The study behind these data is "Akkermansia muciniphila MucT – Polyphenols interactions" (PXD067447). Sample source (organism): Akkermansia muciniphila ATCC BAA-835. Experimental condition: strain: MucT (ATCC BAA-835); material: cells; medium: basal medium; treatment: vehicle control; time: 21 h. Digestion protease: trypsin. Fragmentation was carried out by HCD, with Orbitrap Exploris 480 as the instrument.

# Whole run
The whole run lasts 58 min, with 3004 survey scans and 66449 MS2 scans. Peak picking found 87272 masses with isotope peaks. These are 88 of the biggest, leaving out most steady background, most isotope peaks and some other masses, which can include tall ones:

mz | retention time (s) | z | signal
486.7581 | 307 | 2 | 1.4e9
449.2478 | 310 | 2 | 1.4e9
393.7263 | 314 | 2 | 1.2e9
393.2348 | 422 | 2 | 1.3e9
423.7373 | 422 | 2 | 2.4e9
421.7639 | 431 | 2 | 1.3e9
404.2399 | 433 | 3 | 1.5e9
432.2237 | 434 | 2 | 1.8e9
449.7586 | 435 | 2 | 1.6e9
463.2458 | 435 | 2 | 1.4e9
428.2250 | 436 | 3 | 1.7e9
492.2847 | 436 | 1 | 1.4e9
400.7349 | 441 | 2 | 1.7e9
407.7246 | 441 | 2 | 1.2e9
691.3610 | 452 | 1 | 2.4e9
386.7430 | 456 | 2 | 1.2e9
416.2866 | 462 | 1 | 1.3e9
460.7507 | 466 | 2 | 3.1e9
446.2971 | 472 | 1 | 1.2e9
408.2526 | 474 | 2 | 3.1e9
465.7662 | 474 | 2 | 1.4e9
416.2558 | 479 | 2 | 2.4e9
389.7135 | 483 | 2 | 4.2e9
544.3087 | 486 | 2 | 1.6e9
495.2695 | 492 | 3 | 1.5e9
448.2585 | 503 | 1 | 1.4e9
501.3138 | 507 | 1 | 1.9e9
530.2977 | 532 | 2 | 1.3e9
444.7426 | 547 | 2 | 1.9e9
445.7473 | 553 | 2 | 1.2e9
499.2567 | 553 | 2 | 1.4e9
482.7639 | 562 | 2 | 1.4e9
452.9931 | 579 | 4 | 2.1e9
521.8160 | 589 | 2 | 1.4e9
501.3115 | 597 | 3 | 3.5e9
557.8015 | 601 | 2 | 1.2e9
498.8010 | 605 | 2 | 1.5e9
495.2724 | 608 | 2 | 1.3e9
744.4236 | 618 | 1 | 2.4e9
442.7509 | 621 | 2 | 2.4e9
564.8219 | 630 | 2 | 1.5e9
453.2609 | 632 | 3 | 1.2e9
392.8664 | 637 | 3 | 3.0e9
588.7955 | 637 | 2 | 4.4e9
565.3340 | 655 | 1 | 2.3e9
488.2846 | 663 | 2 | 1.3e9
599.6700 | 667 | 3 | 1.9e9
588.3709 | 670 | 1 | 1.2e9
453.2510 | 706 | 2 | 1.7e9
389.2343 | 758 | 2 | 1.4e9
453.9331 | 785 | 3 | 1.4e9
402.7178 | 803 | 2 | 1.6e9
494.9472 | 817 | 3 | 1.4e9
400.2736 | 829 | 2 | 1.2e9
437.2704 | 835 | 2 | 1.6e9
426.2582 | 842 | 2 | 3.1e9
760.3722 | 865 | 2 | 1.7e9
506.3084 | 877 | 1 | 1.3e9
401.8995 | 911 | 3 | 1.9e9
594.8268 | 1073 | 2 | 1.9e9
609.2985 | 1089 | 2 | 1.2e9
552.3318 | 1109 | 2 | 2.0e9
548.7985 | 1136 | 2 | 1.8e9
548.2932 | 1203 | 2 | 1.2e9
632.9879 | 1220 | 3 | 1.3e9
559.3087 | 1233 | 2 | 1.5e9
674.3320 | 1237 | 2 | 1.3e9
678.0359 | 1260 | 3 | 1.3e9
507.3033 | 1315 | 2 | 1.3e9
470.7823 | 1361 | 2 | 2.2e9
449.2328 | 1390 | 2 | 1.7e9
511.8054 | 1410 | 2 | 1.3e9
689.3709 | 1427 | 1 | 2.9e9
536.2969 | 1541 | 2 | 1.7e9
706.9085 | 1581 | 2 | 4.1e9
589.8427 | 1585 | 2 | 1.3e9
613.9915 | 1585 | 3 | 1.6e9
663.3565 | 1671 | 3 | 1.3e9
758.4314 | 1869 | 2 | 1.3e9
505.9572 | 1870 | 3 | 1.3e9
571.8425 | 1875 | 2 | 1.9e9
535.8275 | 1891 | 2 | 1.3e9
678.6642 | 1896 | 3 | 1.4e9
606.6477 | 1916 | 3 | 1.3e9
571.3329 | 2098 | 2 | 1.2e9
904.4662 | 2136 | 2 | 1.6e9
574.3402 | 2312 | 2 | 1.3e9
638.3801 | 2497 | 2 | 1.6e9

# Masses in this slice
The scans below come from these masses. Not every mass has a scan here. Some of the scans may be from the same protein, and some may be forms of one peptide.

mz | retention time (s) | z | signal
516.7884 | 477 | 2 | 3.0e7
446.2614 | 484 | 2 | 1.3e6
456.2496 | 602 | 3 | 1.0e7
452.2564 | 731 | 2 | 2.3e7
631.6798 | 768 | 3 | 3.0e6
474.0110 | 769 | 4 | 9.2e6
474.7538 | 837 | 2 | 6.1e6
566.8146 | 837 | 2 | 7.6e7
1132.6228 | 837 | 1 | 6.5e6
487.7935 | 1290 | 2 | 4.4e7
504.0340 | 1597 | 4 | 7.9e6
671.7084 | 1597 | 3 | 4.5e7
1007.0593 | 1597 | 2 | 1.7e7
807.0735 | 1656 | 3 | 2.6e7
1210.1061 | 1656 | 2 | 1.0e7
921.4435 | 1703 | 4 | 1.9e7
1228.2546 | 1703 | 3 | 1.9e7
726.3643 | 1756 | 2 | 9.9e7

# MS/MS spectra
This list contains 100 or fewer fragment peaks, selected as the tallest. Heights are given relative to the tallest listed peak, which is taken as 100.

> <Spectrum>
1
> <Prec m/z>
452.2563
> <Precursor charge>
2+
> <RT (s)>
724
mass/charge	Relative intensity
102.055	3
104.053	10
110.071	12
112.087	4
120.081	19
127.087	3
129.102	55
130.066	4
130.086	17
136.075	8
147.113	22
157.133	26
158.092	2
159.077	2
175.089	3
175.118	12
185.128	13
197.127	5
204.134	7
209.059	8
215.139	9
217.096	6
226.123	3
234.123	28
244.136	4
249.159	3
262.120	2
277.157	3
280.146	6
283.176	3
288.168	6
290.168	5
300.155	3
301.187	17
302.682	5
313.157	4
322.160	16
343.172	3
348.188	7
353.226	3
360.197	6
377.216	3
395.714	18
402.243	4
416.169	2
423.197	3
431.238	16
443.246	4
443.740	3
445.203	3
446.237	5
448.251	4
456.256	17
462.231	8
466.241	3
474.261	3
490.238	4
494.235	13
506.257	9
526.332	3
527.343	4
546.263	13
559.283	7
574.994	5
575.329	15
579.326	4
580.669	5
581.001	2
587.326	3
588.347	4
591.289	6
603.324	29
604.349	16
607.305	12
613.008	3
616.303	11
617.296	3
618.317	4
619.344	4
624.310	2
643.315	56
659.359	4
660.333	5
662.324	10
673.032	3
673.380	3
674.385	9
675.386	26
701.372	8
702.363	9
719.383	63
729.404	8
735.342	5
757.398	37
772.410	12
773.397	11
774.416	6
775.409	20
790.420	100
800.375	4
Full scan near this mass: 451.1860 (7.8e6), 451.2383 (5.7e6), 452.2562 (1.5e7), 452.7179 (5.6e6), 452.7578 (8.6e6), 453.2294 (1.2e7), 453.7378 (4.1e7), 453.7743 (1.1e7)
Candidate sequences:
1) LADRFPGK	0.99
From: Enterotoxin (Amuc_0216, B2UMB0)
Interpreted peaks: 112.087 imm(R-17), 120.081 imm(F), 129.102 y1-18, 130.086 y1-17, 147.113 y1, 157.133 a2, 185.128 b2, 204.134 y2, 283.176 y3-18, 300.155 b3, 301.187 y3, 302.682 y5^2, 343.172 int(ADR), 360.197 y6^2, 395.714 y7^2, 443.246 precursor-18^2, 443.740 precursor-17^2, 448.251 y4, 456.256 b4, 490.238 int(ADRF), 575.329 a5, 587.326 y5-17, 603.324 b5, 701.372 y6-18, 702.363 y6-17, 719.383 y6, 729.404 a7, 757.398 b7, 772.410 y7-18, 773.397 y7-17, 790.420 y7
Likely co-fragmented peptide: ARTYDQIETTR, charge 3, m/z 451.90; its peaks: 175.118 y1, 377.216 y3, 506.257 y4, 619.344 y5, 735.342 b6

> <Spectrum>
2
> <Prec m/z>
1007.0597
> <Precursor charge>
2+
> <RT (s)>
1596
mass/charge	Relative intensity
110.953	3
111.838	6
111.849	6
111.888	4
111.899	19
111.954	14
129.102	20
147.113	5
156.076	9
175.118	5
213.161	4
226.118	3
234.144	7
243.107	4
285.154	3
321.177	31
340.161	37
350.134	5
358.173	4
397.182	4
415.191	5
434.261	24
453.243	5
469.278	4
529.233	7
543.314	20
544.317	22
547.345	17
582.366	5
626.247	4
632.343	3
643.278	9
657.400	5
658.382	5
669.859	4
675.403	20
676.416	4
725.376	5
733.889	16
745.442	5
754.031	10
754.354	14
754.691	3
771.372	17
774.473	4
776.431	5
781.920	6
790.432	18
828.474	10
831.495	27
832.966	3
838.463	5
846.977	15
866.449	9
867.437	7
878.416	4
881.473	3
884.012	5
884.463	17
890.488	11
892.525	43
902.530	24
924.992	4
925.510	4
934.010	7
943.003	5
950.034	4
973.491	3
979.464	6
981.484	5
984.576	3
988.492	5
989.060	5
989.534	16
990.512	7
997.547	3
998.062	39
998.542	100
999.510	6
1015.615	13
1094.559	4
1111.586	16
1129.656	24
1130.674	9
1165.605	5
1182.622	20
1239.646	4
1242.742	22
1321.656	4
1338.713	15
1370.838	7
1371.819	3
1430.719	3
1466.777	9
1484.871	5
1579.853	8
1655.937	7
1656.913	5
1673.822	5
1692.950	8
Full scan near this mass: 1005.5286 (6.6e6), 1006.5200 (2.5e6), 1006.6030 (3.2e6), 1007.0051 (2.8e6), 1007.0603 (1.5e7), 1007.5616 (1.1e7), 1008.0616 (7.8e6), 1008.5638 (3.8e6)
Candidate sequences:
1) GGDKGNNKLNLAGVQLLSSK	0.99
From: Enterotoxin (Amuc_0216, B2UMB0)
Interpreted peaks: 129.102 y1-18, 147.113 y1, 234.144 y2, 285.154 int(GVQ), 321.177 y3, 340.161 b4-18, 358.173 b4, 397.182 b5-18, 415.191 b5, 434.261 y4, 529.233 b6, 547.345 y5, 626.247 b7-17, 643.278 b7, 658.382 y6-17, 669.859 b14^2, 675.403 y6, 725.376 b15-17^2, 733.889 b15^2, 754.354 b8-17, 771.372 b8, 774.473 y7, 781.920 b16-17^2, 790.432 b16^2, 828.474 y16^2, 831.495 y8, 838.463 b17-17^2, 846.977 b17^2, 866.449 b9-18, 867.437 b9-17, 884.012 y17-17^2, 884.463 b9, 890.488 b18^2, 892.525 y17^2, 902.530 y9, 924.992 b19-18^2, 934.010 b19^2, 950.034 y18^2, 998.542 precursor-17^2, 1015.615 y10, 1094.559 b11-17, 1111.586 b11, 1129.656 y11, 1165.605 b12-17, 1182.622 b12, 1239.646 b13, 1242.742 y12, 1338.713 b14, 1370.838 y13, 1466.777 b15, 1484.871 y14, 1579.853 b16, 1655.937 y16, 1692.950 b17

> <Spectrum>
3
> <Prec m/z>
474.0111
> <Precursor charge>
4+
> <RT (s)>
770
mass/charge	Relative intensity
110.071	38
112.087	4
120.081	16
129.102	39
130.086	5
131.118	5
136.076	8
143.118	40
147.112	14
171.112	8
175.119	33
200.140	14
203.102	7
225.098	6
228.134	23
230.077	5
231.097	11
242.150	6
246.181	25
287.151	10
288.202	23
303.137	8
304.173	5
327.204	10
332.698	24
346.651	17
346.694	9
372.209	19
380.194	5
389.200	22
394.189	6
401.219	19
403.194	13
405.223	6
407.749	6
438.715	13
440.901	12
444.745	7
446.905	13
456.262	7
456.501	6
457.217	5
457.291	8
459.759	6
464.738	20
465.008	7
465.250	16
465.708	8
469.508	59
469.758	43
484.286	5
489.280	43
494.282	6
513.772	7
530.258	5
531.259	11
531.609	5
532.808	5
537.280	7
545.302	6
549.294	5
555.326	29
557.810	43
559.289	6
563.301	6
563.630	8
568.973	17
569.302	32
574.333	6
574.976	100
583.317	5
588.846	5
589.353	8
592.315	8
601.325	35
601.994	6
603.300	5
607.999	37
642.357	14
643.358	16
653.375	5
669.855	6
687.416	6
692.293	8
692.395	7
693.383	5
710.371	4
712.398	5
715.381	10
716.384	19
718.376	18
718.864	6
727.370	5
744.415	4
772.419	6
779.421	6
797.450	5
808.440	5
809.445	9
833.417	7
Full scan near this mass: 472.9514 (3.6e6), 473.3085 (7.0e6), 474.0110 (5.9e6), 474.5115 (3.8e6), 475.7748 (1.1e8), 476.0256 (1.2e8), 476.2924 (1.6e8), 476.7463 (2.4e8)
Candidate sequences:
1) AVLRDHSHYLRQELR	0.99
From: Enterotoxin (Amuc_0216, B2UMB0)
Interpreted peaks: 110.071 imm(H), 112.087 imm(R-17), 136.076 imm(Y), 143.118 a2, 171.112 b2, 175.119 y1, 225.098 int(HS), 288.202 y2, 346.694 b6^2, 372.209 y8^3, 401.219 y9^3, 407.749 y6^2, 446.905 y10^3, 469.508 precursor-18^4, 469.758 precursor-17^4, 484.286 int(VLRD), 489.280 y7^2, 537.280 y12^3, 545.302 y4, 549.294 y8-17^2, 555.326 b5, 557.810 y8^2, 574.976 y13^3, 592.315 y9-18^2, 601.325 y9^2, 607.999 y14^3, 669.855 y10^2, 718.864 y11-17^2, 727.370 y11^2, 779.421 b7

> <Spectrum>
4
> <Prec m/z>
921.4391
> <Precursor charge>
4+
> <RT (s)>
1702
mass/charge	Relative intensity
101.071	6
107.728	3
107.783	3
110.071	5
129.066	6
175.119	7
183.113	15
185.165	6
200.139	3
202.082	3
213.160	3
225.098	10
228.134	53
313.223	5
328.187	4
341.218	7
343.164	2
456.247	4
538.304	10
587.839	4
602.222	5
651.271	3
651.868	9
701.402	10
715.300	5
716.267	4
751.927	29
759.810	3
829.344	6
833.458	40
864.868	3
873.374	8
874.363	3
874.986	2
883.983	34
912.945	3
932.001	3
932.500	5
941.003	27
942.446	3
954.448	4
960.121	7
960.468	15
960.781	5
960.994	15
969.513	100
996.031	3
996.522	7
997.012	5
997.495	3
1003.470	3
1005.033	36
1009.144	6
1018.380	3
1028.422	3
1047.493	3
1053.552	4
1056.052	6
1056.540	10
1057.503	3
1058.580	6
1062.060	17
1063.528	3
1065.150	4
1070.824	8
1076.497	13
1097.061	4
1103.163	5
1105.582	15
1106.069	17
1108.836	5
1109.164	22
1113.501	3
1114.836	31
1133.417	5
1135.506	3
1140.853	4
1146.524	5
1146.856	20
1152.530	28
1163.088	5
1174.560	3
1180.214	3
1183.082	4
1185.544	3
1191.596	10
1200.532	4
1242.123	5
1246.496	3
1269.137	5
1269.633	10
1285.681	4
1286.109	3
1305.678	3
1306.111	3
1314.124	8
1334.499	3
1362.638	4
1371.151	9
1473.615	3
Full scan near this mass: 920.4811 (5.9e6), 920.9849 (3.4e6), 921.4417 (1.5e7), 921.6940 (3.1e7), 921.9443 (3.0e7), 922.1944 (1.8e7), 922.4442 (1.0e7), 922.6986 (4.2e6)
Candidate sequences:
1) GAVLDSDFHNGSTGDSNAGNTYTVQVPSRGNYILR	0.99
From: Enterotoxin (Amuc_0216, B2UMB0)
Interpreted peaks: 101.071 a2, 110.071 imm(H), 129.066 b2, 175.119 y1, 185.165 int(VL-28), 200.139 a3, 202.082 int(SN), 213.160 int(VL), 228.134 b3, 313.223 a4, 328.187 int(VLD), 341.218 b4, 456.247 b5, 538.304 y9^2, 587.839 y10^2, 651.868 y11^2, 701.402 y12^2, 751.927 y13^2, 829.344 b17-17^2, 833.458 y14^2, 864.868 b18-17^2, 873.374 b18^2, 874.986 y15-18^2, 883.983 y15^2, 932.001 y16-18^2, 932.500 y16-17^2, 941.003 y16^2, 942.446 b9, 960.121 y27^3, 960.994 y17-17^2, 969.513 y17^2, 996.031 y18-18^2, 996.522 y18-17^2, 1005.033 y18^2, 1009.144 y28^3, 1047.493 y29^3, 1053.552 y19-17^2, 1058.580 y9-17, 1062.060 y19^2, 1076.497 y30^3, 1097.061 y20-17^2, 1105.582 y20^2, 1113.501 b11, 1114.836 y31^3, 1152.530 y32^3, 1163.088 y21^2, 1183.082 y22-17^2, 1191.596 y22^2, 1200.532 b12, 1242.123 y23^2, 1285.681 y11-17, 1314.124 y25^2, 1362.638 y26-17^2, 1371.151 y26^2, 1473.615 b15

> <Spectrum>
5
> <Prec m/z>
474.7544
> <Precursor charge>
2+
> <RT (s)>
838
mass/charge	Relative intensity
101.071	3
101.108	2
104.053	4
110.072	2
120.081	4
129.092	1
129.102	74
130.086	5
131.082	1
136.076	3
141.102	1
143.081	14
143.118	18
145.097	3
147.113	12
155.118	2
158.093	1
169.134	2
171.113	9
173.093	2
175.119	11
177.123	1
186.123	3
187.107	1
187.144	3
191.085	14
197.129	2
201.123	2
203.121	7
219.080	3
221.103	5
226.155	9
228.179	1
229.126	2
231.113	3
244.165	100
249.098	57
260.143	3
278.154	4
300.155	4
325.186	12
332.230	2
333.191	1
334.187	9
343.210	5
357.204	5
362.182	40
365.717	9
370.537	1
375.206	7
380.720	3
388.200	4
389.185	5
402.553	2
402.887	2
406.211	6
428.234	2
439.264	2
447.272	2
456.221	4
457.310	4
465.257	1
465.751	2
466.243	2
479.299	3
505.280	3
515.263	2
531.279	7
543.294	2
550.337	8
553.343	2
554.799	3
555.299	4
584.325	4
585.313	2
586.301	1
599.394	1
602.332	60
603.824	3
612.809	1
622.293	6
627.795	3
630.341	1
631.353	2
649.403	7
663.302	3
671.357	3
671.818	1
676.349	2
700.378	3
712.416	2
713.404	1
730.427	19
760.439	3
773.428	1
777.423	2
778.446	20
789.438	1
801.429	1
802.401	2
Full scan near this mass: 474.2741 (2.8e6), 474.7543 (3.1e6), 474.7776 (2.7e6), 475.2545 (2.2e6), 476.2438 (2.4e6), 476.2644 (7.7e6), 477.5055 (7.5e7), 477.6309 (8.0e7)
Candidate sequences:
1) SMKPVQMK	0.99
From: Enterotoxin (Amuc_0216, B2UMB0)
Interpreted peaks: 101.071 imm(Q), 101.108 imm(K), 104.053 imm(M), 129.102 y1-18, 130.086 y1-17, 147.113 y1, 191.085 a2, 219.080 b2, 260.143 y2-18, 278.154 y2, 325.186 int(PVQ), 357.204 y6-17^2, 365.717 y6^2, 388.200 y3-18, 389.185 y3-17, 406.211 y3, 465.751 precursor-18^2, 466.243 precursor-17^2, 505.280 y4, 543.294 b5, 602.332 y5, 671.357 b6, 713.404 y6-17, 730.427 y6, 802.401 b7

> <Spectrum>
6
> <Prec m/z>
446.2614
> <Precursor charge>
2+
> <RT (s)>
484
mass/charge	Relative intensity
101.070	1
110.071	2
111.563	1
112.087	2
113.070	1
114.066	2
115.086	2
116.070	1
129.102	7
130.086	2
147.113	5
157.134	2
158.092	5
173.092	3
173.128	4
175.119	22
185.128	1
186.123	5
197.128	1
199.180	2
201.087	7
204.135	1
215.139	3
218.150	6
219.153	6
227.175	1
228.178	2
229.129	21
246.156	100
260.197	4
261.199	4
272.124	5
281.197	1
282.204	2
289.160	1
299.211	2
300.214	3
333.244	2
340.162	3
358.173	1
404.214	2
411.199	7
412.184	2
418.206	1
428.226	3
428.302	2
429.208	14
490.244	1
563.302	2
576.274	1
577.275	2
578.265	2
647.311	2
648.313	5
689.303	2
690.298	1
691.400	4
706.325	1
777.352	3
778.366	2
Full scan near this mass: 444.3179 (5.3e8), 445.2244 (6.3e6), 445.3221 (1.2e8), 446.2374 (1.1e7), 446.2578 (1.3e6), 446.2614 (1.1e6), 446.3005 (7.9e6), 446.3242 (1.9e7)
Candidate sequences:
1) SIKSSELK	0.30
2) SLKSSELK	0.30
From: Enterotoxin (Amuc_0216, B2UMB0), if the peptide is right
Interpreted peaks, assuming the first: 129.102 y1-18, 130.086 y1-17, 147.113 y1, 173.128 a2, 260.197 y2, 563.302 y5, 691.400 y6

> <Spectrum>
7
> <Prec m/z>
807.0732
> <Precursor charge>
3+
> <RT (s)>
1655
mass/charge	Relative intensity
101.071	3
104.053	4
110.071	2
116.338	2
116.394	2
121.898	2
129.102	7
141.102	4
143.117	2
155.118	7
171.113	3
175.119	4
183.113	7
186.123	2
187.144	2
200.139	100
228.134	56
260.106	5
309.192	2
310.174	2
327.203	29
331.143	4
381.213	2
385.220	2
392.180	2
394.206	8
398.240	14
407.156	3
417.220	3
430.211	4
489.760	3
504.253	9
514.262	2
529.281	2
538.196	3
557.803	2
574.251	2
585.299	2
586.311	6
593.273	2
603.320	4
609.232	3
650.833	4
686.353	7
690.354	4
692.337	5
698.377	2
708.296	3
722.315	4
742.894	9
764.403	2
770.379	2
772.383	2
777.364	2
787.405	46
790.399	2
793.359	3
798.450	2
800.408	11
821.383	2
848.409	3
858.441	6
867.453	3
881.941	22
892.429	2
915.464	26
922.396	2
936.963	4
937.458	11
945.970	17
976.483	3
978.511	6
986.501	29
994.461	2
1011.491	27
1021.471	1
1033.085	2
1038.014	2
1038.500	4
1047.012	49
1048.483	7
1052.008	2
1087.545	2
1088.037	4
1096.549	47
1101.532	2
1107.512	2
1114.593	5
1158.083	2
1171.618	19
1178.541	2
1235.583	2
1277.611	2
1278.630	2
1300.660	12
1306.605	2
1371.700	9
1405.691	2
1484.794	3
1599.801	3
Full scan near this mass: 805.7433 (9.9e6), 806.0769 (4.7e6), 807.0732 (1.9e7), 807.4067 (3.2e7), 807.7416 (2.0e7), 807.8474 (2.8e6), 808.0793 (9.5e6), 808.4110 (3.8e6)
Candidate sequences:
1) NIVAMQYDLAEGKAGAPSVSGNAR	0.99
From: Enterotoxin (Amuc_0216, B2UMB0)
Interpreted peaks: 101.071 imm(Q), 104.053 imm(M), 143.117 int(VA-28), 171.113 int(VA), 175.119 y1, 186.123 int(GK), 200.139 a2, 228.134 b2, 260.106 int(MQ), 309.192 b3-18, 310.174 b3-17, 327.203 b3, 331.143 int(AMQ), 381.213 b4-17, 392.180 int(YDL), 394.206 y8^2, 398.240 b4, 407.156 int(QYD), 417.220 y4, 430.211 int(VAMQ), 504.253 y5, 529.281 b5, 538.196 int(MQYD), 557.803 y12^2, 586.311 y13^2, 603.320 y6, 650.833 y14^2, 686.353 y15^2, 690.354 y7, 742.894 y16^2, 770.379 y8-17, 772.383 b15-18^2, 787.405 y8, 800.408 y17^2, 858.441 y9, 881.941 y18^2, 915.464 y10, 936.963 y19-18^2, 937.458 y19-17^2, 945.970 y19^2, 986.501 y11, 1011.491 y20^2, 1038.500 y21-17^2, 1047.012 y21^2, 1088.037 y22-17^2, 1096.549 y22^2, 1101.532 b10-18, 1114.593 y12, 1171.618 y13, 1300.660 y14, 1371.700 y15, 1484.794 y16, 1599.801 y17

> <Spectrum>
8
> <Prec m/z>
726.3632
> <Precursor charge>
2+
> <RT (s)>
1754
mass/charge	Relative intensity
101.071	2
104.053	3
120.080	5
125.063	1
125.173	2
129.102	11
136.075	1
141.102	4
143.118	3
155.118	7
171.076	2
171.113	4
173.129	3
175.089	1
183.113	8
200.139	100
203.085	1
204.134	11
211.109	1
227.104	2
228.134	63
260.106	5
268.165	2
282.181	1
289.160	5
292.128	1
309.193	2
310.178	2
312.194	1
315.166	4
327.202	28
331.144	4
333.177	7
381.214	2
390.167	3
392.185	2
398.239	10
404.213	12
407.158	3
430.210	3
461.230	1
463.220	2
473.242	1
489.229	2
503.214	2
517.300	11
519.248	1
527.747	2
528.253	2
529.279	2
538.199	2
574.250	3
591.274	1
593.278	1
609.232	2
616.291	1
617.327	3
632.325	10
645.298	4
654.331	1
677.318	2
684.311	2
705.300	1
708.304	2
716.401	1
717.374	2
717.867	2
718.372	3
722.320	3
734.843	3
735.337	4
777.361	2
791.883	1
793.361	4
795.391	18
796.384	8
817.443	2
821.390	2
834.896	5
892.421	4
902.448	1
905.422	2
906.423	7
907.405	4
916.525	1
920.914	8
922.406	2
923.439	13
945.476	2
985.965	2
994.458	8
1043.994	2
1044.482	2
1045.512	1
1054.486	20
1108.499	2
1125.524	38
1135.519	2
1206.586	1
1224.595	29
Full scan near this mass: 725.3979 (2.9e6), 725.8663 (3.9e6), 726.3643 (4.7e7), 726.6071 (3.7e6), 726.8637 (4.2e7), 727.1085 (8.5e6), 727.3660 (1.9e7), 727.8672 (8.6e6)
Against scan 7, the neutral mass is about 967.49 Da lighter. The peaks in common include that scan's b2, b3, b4 and b5. Moved by the same mass: that scan's y13 to 204.134 (y2 here), y14 to 333.177 (y3 here), y15 to 404.213 (y4 here), y16 to 517.300 (y5 here), y17 to 632.325 (y6 here).
Candidate sequences:
1) NIVAMQYDLAEGK	0.99
From: Enterotoxin (Amuc_0216, B2UMB0)
Interpreted peaks: 101.071 imm(Q), 104.053 imm(M), 129.102 y1-18, 136.075 imm(Y), 143.118 int(VA-28), 171.113 int(VA), 175.089 int(AM-28), 200.139 a2, 203.085 int(AM), 204.134 y2, 211.109 b2-17, 228.134 b2, 260.106 int(MQ), 292.128 int(QY), 309.193 b3-18, 310.178 b3-17, 315.166 y3-18, 327.202 b3, 331.144 int(AMQ), 333.177 y3, 381.214 b4-17, 398.239 b4, 404.213 y4, 407.158 int(QYD), 430.210 int(VAMQ), 463.220 int(YDLA), 517.300 y5, 527.747 y9^2, 528.253 y9^2 iso1, 529.279 b5, 538.199 int(MQYD), 632.325 y6, 795.391 y7, 906.423 y8-17, 923.439 y8, 1054.486 y9, 1108.499 y10-17, 1125.524 y10, 1206.586 y11-18, 1224.595 y11

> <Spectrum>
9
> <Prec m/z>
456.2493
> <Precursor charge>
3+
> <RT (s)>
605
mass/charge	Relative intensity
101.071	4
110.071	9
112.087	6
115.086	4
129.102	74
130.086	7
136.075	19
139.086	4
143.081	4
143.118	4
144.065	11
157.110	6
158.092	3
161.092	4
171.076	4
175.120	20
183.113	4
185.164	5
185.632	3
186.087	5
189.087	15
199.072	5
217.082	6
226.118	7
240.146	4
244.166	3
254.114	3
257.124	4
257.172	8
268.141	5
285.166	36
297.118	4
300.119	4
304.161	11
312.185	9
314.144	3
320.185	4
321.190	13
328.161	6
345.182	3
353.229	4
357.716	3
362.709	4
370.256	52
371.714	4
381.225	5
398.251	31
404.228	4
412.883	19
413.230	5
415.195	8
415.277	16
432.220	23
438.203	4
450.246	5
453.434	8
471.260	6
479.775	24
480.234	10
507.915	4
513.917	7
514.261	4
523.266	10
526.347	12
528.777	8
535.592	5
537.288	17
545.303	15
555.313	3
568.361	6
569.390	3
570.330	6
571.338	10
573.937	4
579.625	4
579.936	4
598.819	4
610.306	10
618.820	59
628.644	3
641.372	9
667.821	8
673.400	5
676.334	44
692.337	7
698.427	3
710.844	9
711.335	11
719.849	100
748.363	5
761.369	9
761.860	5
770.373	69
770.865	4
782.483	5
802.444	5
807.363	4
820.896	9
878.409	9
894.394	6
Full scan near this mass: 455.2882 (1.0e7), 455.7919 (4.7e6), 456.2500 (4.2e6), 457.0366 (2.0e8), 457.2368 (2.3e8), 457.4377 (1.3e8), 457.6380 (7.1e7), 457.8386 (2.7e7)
Candidate sequences:
1) AVLRDHSHYLR	0.60
From: Enterotoxin (Amuc_0216, B2UMB0), if the peptide is right
Interpreted peaks: 110.071 imm(H), 112.087 imm(R-17), 136.075 imm(Y), 143.118 a2, 157.110 y1-18, 158.092 y1-17, 175.120 y1, 450.246 precursor-18^3, 598.819 y9^2

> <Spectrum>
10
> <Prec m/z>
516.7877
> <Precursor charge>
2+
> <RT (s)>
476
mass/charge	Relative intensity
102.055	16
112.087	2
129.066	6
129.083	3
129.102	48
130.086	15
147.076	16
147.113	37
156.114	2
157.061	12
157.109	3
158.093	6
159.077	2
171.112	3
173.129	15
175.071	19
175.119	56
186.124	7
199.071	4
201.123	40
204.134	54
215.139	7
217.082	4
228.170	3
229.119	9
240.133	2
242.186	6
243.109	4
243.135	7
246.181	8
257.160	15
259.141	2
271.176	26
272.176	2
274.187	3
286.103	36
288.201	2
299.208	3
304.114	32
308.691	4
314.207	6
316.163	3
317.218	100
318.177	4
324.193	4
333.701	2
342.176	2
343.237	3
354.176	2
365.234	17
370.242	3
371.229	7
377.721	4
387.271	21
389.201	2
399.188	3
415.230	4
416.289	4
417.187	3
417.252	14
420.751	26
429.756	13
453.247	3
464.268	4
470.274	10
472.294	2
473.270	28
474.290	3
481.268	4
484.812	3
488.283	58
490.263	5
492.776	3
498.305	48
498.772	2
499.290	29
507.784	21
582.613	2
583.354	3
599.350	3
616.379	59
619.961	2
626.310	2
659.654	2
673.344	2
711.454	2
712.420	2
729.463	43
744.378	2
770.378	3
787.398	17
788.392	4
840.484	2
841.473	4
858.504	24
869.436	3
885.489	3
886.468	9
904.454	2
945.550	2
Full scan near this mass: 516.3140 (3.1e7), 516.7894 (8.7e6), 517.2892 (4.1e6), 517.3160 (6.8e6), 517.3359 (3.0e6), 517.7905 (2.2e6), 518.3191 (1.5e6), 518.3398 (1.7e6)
Candidate sequences:
1) SSELKAGNVK	0.99
From: Enterotoxin (Amuc_0216, B2UMB0)
Interpreted peaks: 102.055 imm(E), 129.066 int(AG), 129.102 y1-18, 130.086 y1-17, 147.076 a2, 147.113 y1, 157.061 b2-18, 175.071 b2, 199.071 int(SE-18), 215.139 int(EL-28), 217.082 int(SE), 228.170 y2-18, 242.186 int(LK), 243.109 int(AGN), 243.135 int(EL), 246.181 y2, 257.160 int(KAG), 286.103 b3-18, 304.114 b3, 308.691 y6^2, 342.176 int(AGNV), 365.234 y7^2, 370.242 int(LKAG), 371.229 int(ELK), 399.188 b4-18, 420.751 y8-18^2, 429.756 y8^2, 464.268 y9-18^2, 473.270 y9^2, 488.283 y5, 507.784 precursor-18^2, 599.350 y6-17, 616.379 y6, 673.344 b7, 729.463 y7, 787.398 b8, 840.484 y8-18, 841.473 y8-17, 858.504 y8, 869.436 b9-17, 886.468 b9

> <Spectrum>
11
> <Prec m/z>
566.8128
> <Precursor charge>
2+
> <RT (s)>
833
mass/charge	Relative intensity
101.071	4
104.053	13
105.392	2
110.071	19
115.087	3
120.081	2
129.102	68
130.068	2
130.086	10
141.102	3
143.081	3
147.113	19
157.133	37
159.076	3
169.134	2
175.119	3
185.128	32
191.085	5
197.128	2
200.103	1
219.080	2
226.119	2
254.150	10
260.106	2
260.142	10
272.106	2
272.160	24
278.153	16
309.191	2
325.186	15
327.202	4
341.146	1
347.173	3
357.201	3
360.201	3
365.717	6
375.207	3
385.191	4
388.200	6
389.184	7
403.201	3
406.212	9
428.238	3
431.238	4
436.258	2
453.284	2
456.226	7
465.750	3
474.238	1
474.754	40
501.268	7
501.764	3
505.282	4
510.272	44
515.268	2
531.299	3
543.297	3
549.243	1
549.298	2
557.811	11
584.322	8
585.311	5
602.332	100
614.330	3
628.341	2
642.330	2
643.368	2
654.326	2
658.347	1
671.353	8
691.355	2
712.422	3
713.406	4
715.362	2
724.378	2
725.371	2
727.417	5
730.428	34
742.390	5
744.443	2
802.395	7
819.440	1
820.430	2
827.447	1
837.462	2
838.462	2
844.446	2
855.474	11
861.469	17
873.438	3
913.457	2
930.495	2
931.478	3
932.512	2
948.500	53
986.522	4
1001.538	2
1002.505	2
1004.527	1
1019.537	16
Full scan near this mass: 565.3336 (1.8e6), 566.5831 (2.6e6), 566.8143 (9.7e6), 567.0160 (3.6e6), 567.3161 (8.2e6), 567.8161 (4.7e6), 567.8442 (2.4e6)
Against scan 5, this peptide measures about 184.12 Da heavier. The two peak together, so the shorter may have broken off the longer in the ion source. Recurring here: scan 5's y1, y2, y3, y4, y5, y6 and y6^2. Moved by the same mass: scan 5's b2 to 403.201 (b4 here), b5 to 727.417 (b7 here), b6 to 855.474 (b8 here), b7 to 986.522 (b9 here).
Candidate sequences:
1) LASMKPVQMK	0.99
From: Enterotoxin (Amuc_0216, B2UMB0)
Interpreted peaks: 101.071 imm(Q), 104.053 imm(M), 129.102 y1-18, 130.086 y1-17, 147.113 y1, 157.133 a2, 159.076 int(AS), 169.134 int(PV-28), 185.128 b2, 191.085 int(SM-28), 197.128 int(PV), 219.080 int(SM), 254.150 b3-18, 260.106 int(QM), 260.142 y2-18, 272.160 b3, 278.153 y2, 325.186 int(PVQ), 347.173 int(SMK), 357.201 y6-17^2, 365.717 y6^2, 375.207 a4, 385.191 b4-18, 388.200 y3-18, 389.184 y3-17, 403.201 b4, 406.212 y3, 428.238 b8^2, 431.238 y7^2, 453.284 int(KPVQ), 456.226 int(PVQM), 465.750 y8-18^2, 474.754 y8^2, 501.268 y9-18^2, 501.764 y9-17^2, 505.282 y4, 510.272 y9^2, 531.299 b5, 557.811 precursor-18^2, 585.311 y5-17, 602.332 y5, 713.406 y6-17, 727.417 b7, 730.428 y6, 837.462 b8-18, 844.446 y7-17, 855.474 b8, 861.469 y7, 930.495 y8-18, 931.478 y8-17, 948.500 y8, 986.522 b9, 1002.505 y9-17, 1019.537 y9

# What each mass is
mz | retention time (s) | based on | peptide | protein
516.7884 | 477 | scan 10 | SSELKAGNVK | Enterotoxin (B2UMB0)
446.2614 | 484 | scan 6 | SIKSSELK (only a guess) | Enterotoxin (B2UMB0), if the peptide is right
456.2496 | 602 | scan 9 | AVLRDHSHYLR (uncertain) | Enterotoxin (B2UMB0), if the peptide is right
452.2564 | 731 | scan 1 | LADRFPGK | Enterotoxin (B2UMB0)
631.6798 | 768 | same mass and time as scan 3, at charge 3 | AVLRDHSHYLRQELR | Enterotoxin (B2UMB0)
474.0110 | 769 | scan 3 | AVLRDHSHYLRQELR | Enterotoxin (B2UMB0)
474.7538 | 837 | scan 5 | SMKPVQMK | Enterotoxin (B2UMB0)
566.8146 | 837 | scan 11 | LASMKPVQMK | Enterotoxin (B2UMB0)
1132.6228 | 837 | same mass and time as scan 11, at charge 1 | LASMKPVQMK | Enterotoxin (B2UMB0)
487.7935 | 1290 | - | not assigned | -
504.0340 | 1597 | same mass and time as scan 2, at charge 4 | GGDKGNNKLNLAGVQLLSSK | Enterotoxin (B2UMB0)
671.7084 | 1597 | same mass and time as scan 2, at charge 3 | GGDKGNNKLNLAGVQLLSSK | Enterotoxin (B2UMB0)
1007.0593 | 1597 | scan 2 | GGDKGNNKLNLAGVQLLSSK | Enterotoxin (B2UMB0)
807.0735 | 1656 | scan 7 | NIVAMQYDLAEGKAGAPSVSGNAR | Enterotoxin (B2UMB0)
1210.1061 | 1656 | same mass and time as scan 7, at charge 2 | NIVAMQYDLAEGKAGAPSVSGNAR | Enterotoxin (B2UMB0)
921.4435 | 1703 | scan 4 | GAVLDSDFHNGSTGDSNAGNTYTVQVPSRGNYILR | Enterotoxin (B2UMB0)
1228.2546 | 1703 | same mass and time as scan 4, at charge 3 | GAVLDSDFHNGSTGDSNAGNTYTVQVPSRGNYILR | Enterotoxin (B2UMB0)
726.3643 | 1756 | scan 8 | NIVAMQYDLAEGK | Enterotoxin (B2UMB0)

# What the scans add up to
- Scans 1, 2, 3, 4, 5, 7, 8, 10 and 11: 9 peptides of Enterotoxin (Amuc_0216, B2UMB0). These scans cover residues 93-102, 115-122, 141-189 and 276-330 of its 845 residues. Scans 6 and 9 may belong here too.